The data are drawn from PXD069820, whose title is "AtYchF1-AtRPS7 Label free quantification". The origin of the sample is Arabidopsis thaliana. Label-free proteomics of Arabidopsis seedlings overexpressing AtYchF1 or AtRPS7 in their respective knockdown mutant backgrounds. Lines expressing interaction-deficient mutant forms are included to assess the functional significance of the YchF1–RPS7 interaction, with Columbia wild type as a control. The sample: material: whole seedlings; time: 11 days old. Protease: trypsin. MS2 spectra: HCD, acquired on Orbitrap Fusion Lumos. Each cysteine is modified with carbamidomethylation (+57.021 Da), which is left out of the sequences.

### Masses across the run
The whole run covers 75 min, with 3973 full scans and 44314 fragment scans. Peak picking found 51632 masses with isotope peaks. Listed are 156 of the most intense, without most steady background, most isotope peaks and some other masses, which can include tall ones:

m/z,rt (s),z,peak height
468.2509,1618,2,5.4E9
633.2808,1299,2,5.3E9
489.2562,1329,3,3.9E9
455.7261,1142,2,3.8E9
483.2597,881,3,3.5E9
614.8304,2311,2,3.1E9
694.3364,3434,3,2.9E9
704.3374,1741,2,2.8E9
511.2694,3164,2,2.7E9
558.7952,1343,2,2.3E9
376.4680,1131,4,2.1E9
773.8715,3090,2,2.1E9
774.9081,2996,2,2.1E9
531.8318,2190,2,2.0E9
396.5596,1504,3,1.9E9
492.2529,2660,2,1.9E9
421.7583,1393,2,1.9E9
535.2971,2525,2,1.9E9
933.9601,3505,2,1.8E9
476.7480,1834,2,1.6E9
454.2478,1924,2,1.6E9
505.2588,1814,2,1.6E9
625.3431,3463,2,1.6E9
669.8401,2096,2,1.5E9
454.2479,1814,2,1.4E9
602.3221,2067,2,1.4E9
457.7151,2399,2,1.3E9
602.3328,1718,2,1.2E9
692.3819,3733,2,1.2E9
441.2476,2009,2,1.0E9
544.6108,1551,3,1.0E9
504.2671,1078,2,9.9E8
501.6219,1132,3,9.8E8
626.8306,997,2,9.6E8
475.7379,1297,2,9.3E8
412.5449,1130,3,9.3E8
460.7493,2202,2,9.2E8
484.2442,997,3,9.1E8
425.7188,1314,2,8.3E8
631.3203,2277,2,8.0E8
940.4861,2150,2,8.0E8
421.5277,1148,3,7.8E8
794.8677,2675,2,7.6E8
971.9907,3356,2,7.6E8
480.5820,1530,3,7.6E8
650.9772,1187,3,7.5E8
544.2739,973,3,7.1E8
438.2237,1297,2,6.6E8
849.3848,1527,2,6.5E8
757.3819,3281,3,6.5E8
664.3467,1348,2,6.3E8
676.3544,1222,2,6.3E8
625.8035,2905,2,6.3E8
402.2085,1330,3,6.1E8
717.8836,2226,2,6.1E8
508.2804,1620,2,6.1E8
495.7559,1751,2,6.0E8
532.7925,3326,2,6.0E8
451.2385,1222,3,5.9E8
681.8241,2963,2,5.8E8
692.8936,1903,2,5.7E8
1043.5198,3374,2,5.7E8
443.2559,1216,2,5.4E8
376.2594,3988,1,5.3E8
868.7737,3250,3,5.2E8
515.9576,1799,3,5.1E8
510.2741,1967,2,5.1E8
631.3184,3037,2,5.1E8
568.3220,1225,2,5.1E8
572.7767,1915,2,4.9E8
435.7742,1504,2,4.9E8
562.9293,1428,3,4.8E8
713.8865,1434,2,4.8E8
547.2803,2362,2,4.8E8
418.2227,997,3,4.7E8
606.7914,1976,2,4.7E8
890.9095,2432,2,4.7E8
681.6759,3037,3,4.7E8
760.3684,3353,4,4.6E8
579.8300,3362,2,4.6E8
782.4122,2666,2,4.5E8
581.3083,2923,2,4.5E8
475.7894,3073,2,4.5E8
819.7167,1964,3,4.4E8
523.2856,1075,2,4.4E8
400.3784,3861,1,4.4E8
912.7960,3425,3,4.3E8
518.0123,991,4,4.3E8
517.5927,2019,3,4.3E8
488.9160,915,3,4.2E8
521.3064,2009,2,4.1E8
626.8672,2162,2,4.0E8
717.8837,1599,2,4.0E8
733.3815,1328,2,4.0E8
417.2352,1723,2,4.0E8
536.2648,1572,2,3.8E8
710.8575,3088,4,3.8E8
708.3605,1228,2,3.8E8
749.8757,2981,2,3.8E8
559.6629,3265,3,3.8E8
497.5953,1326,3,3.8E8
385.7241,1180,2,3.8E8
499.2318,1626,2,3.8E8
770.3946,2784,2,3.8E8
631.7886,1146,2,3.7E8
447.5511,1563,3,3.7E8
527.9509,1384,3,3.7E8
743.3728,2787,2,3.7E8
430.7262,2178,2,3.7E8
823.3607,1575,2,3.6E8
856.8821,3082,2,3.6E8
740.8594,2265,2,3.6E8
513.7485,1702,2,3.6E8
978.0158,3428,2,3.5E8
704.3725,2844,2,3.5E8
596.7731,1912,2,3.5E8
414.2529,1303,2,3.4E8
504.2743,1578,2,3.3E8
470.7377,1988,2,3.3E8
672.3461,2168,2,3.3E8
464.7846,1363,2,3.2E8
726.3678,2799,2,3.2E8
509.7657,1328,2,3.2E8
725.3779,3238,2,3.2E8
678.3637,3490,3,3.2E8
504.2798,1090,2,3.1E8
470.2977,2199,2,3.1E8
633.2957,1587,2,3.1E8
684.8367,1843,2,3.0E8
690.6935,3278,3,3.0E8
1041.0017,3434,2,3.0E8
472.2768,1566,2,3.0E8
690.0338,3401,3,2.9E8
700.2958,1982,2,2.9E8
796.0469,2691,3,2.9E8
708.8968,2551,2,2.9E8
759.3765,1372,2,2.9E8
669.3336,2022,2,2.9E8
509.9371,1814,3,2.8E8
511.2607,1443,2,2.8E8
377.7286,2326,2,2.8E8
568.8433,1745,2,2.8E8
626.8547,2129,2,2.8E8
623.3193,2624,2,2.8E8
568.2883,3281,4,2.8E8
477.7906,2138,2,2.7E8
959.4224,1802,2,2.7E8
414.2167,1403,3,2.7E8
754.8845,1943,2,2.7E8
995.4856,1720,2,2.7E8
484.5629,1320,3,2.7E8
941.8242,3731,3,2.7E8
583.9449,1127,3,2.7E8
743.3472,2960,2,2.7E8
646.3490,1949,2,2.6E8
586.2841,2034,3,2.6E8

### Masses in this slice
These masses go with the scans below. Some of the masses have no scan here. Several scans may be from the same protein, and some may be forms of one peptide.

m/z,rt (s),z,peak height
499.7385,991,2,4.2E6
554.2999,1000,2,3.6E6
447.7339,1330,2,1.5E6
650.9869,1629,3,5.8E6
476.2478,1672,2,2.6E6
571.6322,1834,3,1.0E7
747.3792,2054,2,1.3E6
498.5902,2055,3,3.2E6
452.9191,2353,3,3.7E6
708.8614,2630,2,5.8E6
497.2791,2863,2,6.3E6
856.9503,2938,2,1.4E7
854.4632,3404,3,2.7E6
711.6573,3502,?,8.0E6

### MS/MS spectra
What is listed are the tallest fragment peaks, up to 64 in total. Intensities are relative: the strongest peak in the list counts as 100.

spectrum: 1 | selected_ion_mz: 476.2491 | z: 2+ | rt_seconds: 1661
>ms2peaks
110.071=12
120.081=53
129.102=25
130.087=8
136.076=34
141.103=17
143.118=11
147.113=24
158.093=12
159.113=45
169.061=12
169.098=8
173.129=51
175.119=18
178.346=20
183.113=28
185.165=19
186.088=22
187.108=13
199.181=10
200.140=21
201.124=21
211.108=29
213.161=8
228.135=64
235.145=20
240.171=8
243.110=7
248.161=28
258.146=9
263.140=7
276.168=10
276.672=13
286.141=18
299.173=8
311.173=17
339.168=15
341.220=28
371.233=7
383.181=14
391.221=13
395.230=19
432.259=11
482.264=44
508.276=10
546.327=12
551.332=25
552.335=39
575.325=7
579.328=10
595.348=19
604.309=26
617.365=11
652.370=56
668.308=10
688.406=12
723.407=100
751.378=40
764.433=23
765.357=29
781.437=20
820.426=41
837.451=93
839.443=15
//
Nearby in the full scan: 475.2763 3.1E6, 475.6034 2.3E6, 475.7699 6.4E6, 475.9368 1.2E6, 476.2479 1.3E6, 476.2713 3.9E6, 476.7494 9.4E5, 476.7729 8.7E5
Ions assigned: {"y1": 175.119, "y4": 432.259, "y6": 604.309, "y7": 751.378, "b2": 201.124, "y1-NH3": 158.093, "b2-H2O": 183.113, "a2": 173.129, "imm F": 120.081}
Likeliest peptide: SLFGDSAVR - probable
Protein: Aldehyde dehydrogenase family 3 member H1 (ALDH3H1, Q70DU8)
Another precursor seems to contribute: INAGLSFTK, charge 2, m/z 475.77; its peaks: y1 147.113, b2 228.135, y2 248.161, b3 299.173, y3 395.230, y4 482.264, y5 595.348, y6 652.370, y7 723.407, y8 837.451

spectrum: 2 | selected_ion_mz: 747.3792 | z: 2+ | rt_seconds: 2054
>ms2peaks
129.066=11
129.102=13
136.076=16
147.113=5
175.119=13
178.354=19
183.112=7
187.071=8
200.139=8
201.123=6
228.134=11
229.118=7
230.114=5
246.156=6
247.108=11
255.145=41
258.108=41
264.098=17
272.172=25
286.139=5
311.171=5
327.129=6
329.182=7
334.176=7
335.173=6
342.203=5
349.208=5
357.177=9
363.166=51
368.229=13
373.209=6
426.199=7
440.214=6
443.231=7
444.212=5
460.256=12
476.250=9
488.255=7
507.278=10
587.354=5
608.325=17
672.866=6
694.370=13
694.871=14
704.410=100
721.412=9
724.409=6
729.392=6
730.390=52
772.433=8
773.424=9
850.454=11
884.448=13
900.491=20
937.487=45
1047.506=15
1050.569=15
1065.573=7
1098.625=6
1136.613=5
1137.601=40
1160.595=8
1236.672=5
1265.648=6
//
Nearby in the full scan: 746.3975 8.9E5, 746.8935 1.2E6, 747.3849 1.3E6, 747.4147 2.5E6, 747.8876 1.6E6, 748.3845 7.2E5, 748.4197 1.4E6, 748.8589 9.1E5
Ions assigned: {"y1": 175.119, "y2": 246.156, "y5": 587.354, "y6": 724.409, "y7": 884.448, "y8": 1047.506, "y9": 1160.595, "b3": 334.176, "imm Y": 136.076}
Likeliest peptide: YGILYCHVIEAR - probable
Protein: 12-oxophytodienoate reductase 1 (OPR1, Q8LAH7)
Another precursor seems to contribute: AGEVSISEITGTTTK, charge 2, m/z 747.39; its peaks: b2 129.066, y1 147.113, b3 258.108, y3 349.208, b4 357.177, b5 444.212, y5 507.278, y6 608.325, y7 721.412, y8 850.454, y9 937.487, y10 1050.569, y11 1137.601, y12 1236.672

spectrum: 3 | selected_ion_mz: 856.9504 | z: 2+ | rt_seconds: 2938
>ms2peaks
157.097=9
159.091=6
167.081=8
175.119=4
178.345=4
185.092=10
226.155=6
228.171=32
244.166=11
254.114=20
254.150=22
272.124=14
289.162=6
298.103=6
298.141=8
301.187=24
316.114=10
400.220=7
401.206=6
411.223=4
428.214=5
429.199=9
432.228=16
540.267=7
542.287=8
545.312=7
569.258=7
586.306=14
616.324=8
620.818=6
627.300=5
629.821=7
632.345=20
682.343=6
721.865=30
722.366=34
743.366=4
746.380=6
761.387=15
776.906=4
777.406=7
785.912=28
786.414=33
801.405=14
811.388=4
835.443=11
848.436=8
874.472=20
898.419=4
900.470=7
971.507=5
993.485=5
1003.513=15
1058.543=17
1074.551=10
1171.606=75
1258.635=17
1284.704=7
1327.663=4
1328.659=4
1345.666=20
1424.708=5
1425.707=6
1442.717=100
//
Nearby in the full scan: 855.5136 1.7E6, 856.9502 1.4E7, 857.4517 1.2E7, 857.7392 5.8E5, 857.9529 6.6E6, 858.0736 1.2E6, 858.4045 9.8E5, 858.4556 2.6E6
Ions assigned: {"y1": 175.119, "y5": 616.324, "y7": 801.405, "y8": 900.470, "y9": 971.507, "y10": 1058.543, "y12": 1284.704, "b3": 316.114, "b4": 429.199, "b5": 542.287, "b3-H2O": 298.103, "a4": 401.206, "precursor-NH3++": 848.436}
Likeliest peptide: EADIIISAVGQPNMVR - probable
Protein: Bifunctional protein FolD 4, chloroplastic (FOLD4, O65271)

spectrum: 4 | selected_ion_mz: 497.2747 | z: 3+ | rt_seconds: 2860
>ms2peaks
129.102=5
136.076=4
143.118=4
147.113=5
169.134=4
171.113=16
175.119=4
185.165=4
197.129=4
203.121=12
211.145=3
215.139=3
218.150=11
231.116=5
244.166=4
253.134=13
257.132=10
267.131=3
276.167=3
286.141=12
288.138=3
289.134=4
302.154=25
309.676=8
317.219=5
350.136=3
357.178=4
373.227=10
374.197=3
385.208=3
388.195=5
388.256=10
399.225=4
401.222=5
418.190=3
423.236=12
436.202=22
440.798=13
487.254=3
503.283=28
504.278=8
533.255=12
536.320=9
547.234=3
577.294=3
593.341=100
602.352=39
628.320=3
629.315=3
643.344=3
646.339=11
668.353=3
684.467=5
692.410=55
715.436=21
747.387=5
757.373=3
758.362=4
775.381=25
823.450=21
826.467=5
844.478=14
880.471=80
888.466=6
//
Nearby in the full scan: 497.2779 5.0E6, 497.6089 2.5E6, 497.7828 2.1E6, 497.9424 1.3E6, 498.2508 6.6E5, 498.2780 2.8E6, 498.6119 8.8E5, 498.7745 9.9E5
Ions assigned: {"y1": 147.113, "y2": 218.150, "y3": 317.219, "y4": 388.256, "y5": 503.283, "y6": 602.352, "y7": 715.436, "y8": 844.478, "b2": 289.134, "b3": 436.202, "b4": 533.255, "b4++": 267.131, "b5": 646.339, "b6": 775.381, "b6++": 388.195, "b7": 888.466, "y1-H2O": 129.102, "y8-H2O": 826.467, "b3-H2O": 418.190, "b5-NH3": 629.315, "b6-H2O": 757.373, "b6-NH3": 758.362, "a6": 747.387, "internal-VDA": 286.141, "internal-DAVA": 357.178, "internal-KFP": 373.227, "internal-VDAV": 385.208, "internal-IVDA": 399.225, "internal-FPLE": 487.254}
Likeliest peptide: CKFPLEIVDAVAK - secure
Protein: 12-oxophytodienoate reductase 1 (OPR1, Q8LAH7)
Another precursor seems to contribute: IGMVGLFTR, charge 2, m/z 497.28; its peaks: b2 171.113, y1 175.119, y2 276.167, b3 302.154, b4 401.222, y3 423.236, y4 536.320, y5 593.341, y6 692.410, y7 823.450, y8 880.471

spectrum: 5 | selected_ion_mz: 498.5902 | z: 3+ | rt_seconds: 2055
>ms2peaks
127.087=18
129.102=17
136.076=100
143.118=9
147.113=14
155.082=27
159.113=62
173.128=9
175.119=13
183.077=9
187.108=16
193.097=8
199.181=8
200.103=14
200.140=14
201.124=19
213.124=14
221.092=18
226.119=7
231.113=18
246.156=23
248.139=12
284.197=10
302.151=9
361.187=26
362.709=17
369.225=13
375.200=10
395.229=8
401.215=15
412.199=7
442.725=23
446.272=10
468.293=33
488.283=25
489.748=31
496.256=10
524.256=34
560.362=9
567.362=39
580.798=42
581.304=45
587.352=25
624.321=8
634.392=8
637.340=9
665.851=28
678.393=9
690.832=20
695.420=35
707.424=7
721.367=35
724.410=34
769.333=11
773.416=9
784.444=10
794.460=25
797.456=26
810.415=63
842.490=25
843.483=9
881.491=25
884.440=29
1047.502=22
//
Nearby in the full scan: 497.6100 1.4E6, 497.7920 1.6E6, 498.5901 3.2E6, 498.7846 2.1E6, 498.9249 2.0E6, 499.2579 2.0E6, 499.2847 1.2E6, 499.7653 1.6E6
Same neutral mass as scan 2, at another charge and at about the same time. Shared peaks include scan 2's y1, y2, y5, y6, y7 and y8.
Ions assigned: {"y1": 175.119, "y2": 246.156, "y3": 375.200, "y4": 488.283, "y5": 587.352, "y6": 724.410, "y6++": 362.709, "y7": 884.440, "y7++": 442.725, "y8": 1047.502, "y8++": 524.256, "y9++": 580.798, "y10++": 637.340, "y11++": 665.851, "b2": 221.092, "a2": 193.097, "internal-GIL": 284.197, "imm Y": 136.076, "y9++ isotope": 581.304}
Likeliest peptide: YGILYCHVIEAR - secure
Protein: 12-oxophytodienoate reductase 1 (OPR1, Q8LAH7)

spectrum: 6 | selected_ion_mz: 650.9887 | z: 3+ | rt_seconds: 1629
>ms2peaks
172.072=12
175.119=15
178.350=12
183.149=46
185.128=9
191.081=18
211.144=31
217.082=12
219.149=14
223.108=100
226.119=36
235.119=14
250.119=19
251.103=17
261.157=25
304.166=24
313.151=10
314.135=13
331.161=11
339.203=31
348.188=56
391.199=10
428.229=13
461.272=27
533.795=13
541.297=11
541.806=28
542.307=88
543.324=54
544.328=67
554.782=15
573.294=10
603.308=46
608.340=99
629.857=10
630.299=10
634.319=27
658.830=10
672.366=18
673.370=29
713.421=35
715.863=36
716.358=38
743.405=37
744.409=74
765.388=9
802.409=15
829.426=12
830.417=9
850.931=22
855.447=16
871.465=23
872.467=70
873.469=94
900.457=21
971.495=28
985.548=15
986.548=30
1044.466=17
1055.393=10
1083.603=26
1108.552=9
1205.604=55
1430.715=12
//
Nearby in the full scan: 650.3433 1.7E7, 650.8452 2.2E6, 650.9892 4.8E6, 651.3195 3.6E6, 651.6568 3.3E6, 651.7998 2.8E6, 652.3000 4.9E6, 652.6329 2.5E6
Ions assigned: {"y1": 175.119, "y6": 829.426, "y7": 900.457, "y8": 971.495, "y9": 1108.552, "y9++": 554.782, "y10": 1205.604, "y10++": 603.308, "y12": 1430.715, "y12++": 715.863, "y15++": 850.931, "b2": 251.103, "y11-NH3++": 658.830, "a2": 223.108, "y12++ isotope": 716.358}
Likeliest peptide: SYGNVPQPHAAIYYSQR - secure
Protein: 12-oxophytodienoate reductase 1 (OPR1, Q8LAH7)

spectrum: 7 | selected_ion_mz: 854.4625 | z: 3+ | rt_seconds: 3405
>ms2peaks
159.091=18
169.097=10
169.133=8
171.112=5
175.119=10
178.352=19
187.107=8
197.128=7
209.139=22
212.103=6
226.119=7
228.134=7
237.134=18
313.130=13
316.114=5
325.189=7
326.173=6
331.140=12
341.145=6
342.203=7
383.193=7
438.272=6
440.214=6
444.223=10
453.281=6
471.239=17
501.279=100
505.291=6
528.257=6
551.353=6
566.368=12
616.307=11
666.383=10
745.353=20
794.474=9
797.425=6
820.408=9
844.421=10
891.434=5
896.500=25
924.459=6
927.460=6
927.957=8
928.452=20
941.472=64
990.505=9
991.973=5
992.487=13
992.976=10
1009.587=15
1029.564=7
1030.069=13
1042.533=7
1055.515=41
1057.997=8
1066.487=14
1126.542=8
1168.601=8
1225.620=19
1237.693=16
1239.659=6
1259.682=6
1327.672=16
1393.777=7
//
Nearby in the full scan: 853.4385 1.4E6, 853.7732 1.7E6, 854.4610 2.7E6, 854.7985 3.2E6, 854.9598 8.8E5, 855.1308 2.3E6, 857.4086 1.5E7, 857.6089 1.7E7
Ions assigned: {"y1": 175.119, "y5": 501.279, "y6": 616.307, "y7": 745.353, "y8": 844.421, "y9": 941.472, "y9++": 471.239, "y10": 1055.515, "y10++": 528.257, "y11": 1168.601, "y12": 1225.620, "b3": 331.140, "b4": 444.223, "b8": 797.425, "b9": 896.500, "b10": 1009.587, "b10++": 505.291, "b12": 1237.693, "b14": 1393.777, "b3-H2O": 313.130, "internal-PV-CO": 169.133, "internal-AV": 171.112, "internal-PV": 197.128, "internal-NP": 212.103, "internal-PGA": 226.119, "internal-IN": 228.134, "internal-INP": 325.189, "internal-PVE": 326.173, "internal-LID": 342.203, "internal-PGAVL": 438.272, "internal-NPVE": 440.214, "internal-PGAVLI": 551.353, "imm W": 159.091}
Likeliest peptide: GSWIKPGAVLIDVGINPVEDPSAAR - secure
Protein: Bifunctional protein FolD 4, chloroplastic (FOLD4, O65271)

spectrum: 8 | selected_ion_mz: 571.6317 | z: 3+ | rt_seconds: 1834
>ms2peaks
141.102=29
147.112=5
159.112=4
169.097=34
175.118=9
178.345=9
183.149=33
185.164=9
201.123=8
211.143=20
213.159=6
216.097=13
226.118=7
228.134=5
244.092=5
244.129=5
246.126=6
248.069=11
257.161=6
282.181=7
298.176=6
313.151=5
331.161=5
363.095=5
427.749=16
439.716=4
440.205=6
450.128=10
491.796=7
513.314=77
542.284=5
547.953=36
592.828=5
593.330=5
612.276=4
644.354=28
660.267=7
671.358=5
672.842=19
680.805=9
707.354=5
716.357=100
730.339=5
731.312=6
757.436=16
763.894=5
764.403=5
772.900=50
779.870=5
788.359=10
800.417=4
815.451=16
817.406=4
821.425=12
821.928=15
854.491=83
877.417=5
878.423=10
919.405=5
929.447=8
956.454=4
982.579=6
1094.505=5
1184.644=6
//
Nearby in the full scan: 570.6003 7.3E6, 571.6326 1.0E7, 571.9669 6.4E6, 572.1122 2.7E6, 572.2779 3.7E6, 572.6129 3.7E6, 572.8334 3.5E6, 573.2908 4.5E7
Ions assigned: {"y1": 175.118, "y4": 513.314, "y4++": 257.161, "y5": 644.354, "y6": 757.436, "y7": 854.491, "y7++": 427.749, "y8": 982.579, "y8++": 491.796, "y10": 1184.644, "y10++": 592.828, "y11++": 672.842, "y12++": 716.357, "y13++": 772.900, "y14++": 821.425, "y14+++": 547.953, "b2": 169.097, "b3": 282.181, "b9": 956.454, "y12-H2O++": 707.354, "y13-H2O++": 763.894, "a2": 141.102, "internal-PI-CO": 183.149, "internal-IS": 201.123, "internal-PI": 211.143, "internal-PQ": 226.118, "internal-DK": 244.129, "internal-SC": 248.069, "internal-PIS": 298.176, "internal-SDK-H2O": 313.151, "internal-SDK": 331.161, "internal-CSD": 363.095, "internal-SCSD": 450.128, "internal-PISCSD": 660.267, "y10++ isotope": 593.330, "y14++ isotope": 821.928}
Likeliest peptide: APISCSDKPLMPQIR - secure
Protein: 12-oxophytodienoate reductase 1 (OPR1, Q8LAH7)

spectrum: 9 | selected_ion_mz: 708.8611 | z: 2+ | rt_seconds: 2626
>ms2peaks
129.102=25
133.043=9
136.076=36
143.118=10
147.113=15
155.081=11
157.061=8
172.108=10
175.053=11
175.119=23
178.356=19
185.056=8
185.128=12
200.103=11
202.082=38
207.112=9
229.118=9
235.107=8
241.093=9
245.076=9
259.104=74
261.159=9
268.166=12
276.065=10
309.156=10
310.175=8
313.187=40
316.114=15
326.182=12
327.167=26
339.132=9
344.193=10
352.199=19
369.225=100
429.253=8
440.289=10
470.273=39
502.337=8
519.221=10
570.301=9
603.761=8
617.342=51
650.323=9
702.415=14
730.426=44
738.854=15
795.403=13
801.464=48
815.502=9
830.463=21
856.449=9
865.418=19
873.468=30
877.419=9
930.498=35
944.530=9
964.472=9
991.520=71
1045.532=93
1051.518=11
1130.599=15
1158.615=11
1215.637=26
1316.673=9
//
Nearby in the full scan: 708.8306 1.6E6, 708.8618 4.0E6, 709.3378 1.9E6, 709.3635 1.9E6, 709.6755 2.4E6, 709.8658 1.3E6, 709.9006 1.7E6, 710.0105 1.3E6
Ions assigned: {"y1": 175.119, "y3": 369.225, "y4": 470.273, "y5": 617.342, "y6": 730.426, "y7": 801.464, "y8": 930.498, "y9": 1045.532, "y10": 1158.615, "y11": 1215.637, "b2": 202.082, "b3": 259.104, "y3-NH3": 352.199, "b2-NH3": 185.056, "b3-H2O": 241.093, "internal-AL": 185.128, "internal-ID": 229.118, "internal-DE": 245.076, "internal-LF": 261.159, "internal-DEA": 316.114}
Likeliest peptide: SNGIDEALFTPPR - secure
Protein: 12-oxophytodienoate reductase 1 (OPR1, Q8LAH7)
Another precursor seems to contribute: QASSYICDAGEELAELNKK, charge 3, m/z 709.34; its peaks: y1 147.113, b2 200.103, y4 502.337, y6 702.415, y7 815.502, y10 1130.599, y12 1316.673

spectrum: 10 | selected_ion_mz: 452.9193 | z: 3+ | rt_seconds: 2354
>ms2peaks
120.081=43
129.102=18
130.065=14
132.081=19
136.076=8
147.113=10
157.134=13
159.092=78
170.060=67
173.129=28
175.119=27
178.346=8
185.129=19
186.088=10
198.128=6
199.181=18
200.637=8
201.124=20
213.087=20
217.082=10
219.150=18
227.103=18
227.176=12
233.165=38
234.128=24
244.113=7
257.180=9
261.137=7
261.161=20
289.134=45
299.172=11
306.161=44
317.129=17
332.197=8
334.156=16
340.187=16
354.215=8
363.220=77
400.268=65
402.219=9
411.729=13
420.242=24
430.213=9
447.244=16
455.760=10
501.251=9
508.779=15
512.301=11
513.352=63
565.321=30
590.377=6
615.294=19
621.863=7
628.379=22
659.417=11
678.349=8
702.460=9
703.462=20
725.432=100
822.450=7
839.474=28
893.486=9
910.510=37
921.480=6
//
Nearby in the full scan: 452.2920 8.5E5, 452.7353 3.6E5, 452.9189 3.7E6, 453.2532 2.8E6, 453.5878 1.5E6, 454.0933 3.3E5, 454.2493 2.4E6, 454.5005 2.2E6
Ions assigned: {"y1": 175.119, "y3": 400.268, "y3++": 200.637, "y4": 513.352, "y4++": 257.180, "y5": 628.379, "y6": 725.432, "y6++": 363.220, "y7": 839.474, "y7++": 420.242, "y8": 910.510, "y8++": 455.760, "y9++": 512.301, "b2": 334.156, "b3": 447.244, "y6-H2O++": 354.215, "y7-NH3": 822.450, "y7-NH3++": 411.729, "y8-NH3": 893.486, "b5-NH3": 615.294, "a2": 306.161, "internal-LA-CO": 157.134, "internal-LA": 185.129, "internal-AN": 186.088, "internal-PD": 213.087, "internal-FL-CO": 233.165, "internal-FL": 261.161, "internal-LAN": 299.172, "internal-FLA": 332.197, "imm F": 120.081, "imm W": 159.092}
Likeliest peptide: WFLANPDLPKR - secure
Protein: 12-oxophytodienoate reductase 1 (OPR1, Q8LAH7) (or a close relative)

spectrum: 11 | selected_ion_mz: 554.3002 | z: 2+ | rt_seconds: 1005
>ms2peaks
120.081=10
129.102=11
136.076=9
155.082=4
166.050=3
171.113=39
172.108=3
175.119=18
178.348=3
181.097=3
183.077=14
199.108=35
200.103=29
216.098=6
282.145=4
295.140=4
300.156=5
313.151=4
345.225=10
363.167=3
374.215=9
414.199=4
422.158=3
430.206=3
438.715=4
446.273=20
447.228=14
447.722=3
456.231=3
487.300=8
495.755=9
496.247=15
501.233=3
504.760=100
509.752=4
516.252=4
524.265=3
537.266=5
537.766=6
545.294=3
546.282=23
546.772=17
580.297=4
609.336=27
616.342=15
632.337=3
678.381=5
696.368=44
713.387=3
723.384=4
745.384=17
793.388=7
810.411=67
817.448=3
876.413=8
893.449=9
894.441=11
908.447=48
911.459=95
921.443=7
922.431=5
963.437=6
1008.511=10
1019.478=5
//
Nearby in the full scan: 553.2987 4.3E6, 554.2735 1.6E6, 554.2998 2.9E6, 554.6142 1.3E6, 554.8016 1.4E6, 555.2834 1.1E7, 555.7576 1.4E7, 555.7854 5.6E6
Ions assigned: {"y1": 175.119, "y6": 678.381, "b4": 430.206, "b7": 713.387, "b7-NH3": 696.368, "precursor-H2O++": 545.294, "imm Y": 136.076}
Likeliest peptide: GRTDLVAYGR - probable
Protein: 12-oxophytodienoate reductase 1 (OPR1, Q8LAH7) (or a close relative)
Another precursor seems to contribute: AQYEEIAQR, charge 2, m/z 554.28; its peaks: b2 200.103, b3 363.167, y3 374.215, y4 487.300, y5 616.342, y6 745.384, y7 908.447

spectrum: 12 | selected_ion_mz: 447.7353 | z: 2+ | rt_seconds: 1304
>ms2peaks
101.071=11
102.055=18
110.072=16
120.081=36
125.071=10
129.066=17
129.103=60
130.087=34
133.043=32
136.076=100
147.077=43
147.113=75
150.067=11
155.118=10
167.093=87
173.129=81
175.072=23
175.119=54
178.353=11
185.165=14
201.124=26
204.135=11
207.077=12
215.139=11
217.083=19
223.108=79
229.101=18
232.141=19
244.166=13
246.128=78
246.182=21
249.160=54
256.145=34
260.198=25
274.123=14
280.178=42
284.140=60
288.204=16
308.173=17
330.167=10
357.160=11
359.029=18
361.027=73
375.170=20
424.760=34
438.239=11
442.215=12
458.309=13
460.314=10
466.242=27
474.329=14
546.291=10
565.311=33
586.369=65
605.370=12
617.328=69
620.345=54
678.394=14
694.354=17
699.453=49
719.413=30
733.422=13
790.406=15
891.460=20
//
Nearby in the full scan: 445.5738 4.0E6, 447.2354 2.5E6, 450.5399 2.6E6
Against scan 11, this peptide measures about 213.13 Da lighter. Shared peaks include scan 11's y1 and y6. Moved by the same mass: scan 11's b4 to 217.083 (b2 here).
Ions assigned: {"y1": 175.119, "y2": 232.141, "y4": 466.242, "y5": 565.311, "y6": 678.394, "b2": 217.083, "b3": 330.167, "imm Y": 136.076}
Likeliest peptide: TDLVAYGR - favoured; CLCTLVK via the M+1 peak - outside chance
Another sequence also explains some of the peaks.
Protein: 12-oxophytodienoate reductase 1 (OPR1, Q8LAH7) (or a close relative), if the peptide is right

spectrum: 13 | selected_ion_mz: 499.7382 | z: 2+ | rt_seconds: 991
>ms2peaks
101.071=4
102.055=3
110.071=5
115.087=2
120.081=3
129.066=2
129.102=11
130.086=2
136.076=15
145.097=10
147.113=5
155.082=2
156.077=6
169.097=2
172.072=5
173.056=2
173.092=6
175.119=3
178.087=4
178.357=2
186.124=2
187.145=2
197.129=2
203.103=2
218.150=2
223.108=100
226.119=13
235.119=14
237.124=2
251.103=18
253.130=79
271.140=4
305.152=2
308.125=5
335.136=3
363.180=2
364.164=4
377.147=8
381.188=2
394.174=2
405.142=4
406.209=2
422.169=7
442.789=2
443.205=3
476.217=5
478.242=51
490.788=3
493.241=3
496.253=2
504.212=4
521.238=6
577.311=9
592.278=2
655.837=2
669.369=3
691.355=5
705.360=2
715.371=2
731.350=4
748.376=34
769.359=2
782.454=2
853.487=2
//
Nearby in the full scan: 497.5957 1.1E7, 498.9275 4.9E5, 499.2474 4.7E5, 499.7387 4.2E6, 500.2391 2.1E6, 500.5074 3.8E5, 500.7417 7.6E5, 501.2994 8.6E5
Ions assigned: {"y1": 156.077, "y2": 253.130, "y3": 381.188, "y4": 478.242, "y5": 577.311, "y6": 691.355, "y7": 748.376, "b2": 251.103, "b3": 308.125, "b4": 422.169, "b5": 521.238, "y2-H2O": 235.119, "y3-H2O": 363.180, "y3-NH3": 364.164, "y7-NH3": 731.350, "b4-NH3": 405.142, "b5-NH3": 504.212, "a2": 223.108, "a4": 394.174, "a5": 493.241, "internal-GN": 172.072, "internal-VP": 197.129, "internal-PQ": 226.119, "internal-GNV": 271.140, "internal-YGN": 335.136, "imm Q": 101.071, "imm H": 110.071, "imm Y": 136.076}
Likeliest peptide: SYGNVPQPH - secure
Protein: 12-oxophytodienoate reductase 1 (OPR1, Q8LAH7)

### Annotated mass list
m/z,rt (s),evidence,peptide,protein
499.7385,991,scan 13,SYGNVPQPH,OPR1
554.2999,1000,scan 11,GRTDLVAYGR,OPR1 (or a close relative)
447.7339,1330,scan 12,TDLVAYGR (uncertain),"OPR1 (or a close relative), if the peptide is right"
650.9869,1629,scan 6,SYGNVPQPHAAIYYSQR,OPR1
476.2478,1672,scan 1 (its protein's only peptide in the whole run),SLFGDSAVR,ALDH3H1 (rests on one peptide)
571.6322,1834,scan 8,APISCSDKPLMPQIR,OPR1
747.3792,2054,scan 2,YGILYCHVIEAR,OPR1
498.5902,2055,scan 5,YGILYCHVIEAR,OPR1
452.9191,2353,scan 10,WFLANPDLPKR,OPR1 (or a close relative)
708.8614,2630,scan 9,SNGIDEALFTPPR,OPR1
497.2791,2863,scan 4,CKFPLEIVDAVAK,OPR1
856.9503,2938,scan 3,EADIIISAVGQPNMVR,FOLD4
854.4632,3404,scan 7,GSWIKPGAVLIDVGINPVEDPSAAR,FOLD4
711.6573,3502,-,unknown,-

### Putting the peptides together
- Scans 2, 4, 5, 6, 8, 9, 10, 11 and 13: 8 peptides of 12-oxophytodienoate reductase 1 (OPR1, Q8LAH7). These scans cover residues 37-53, 124-151, 213-225, 264-275 and 318-338 of its 372 residues. 2 of the peptides could also come from a close relative. Scan 12 may belong here too.
- Scans 3 and 7: 2 peptides of Bifunctional protein FolD 4, chloroplastic (FOLD4, O65271). These scans cover residues 270-310 of its 360 residues.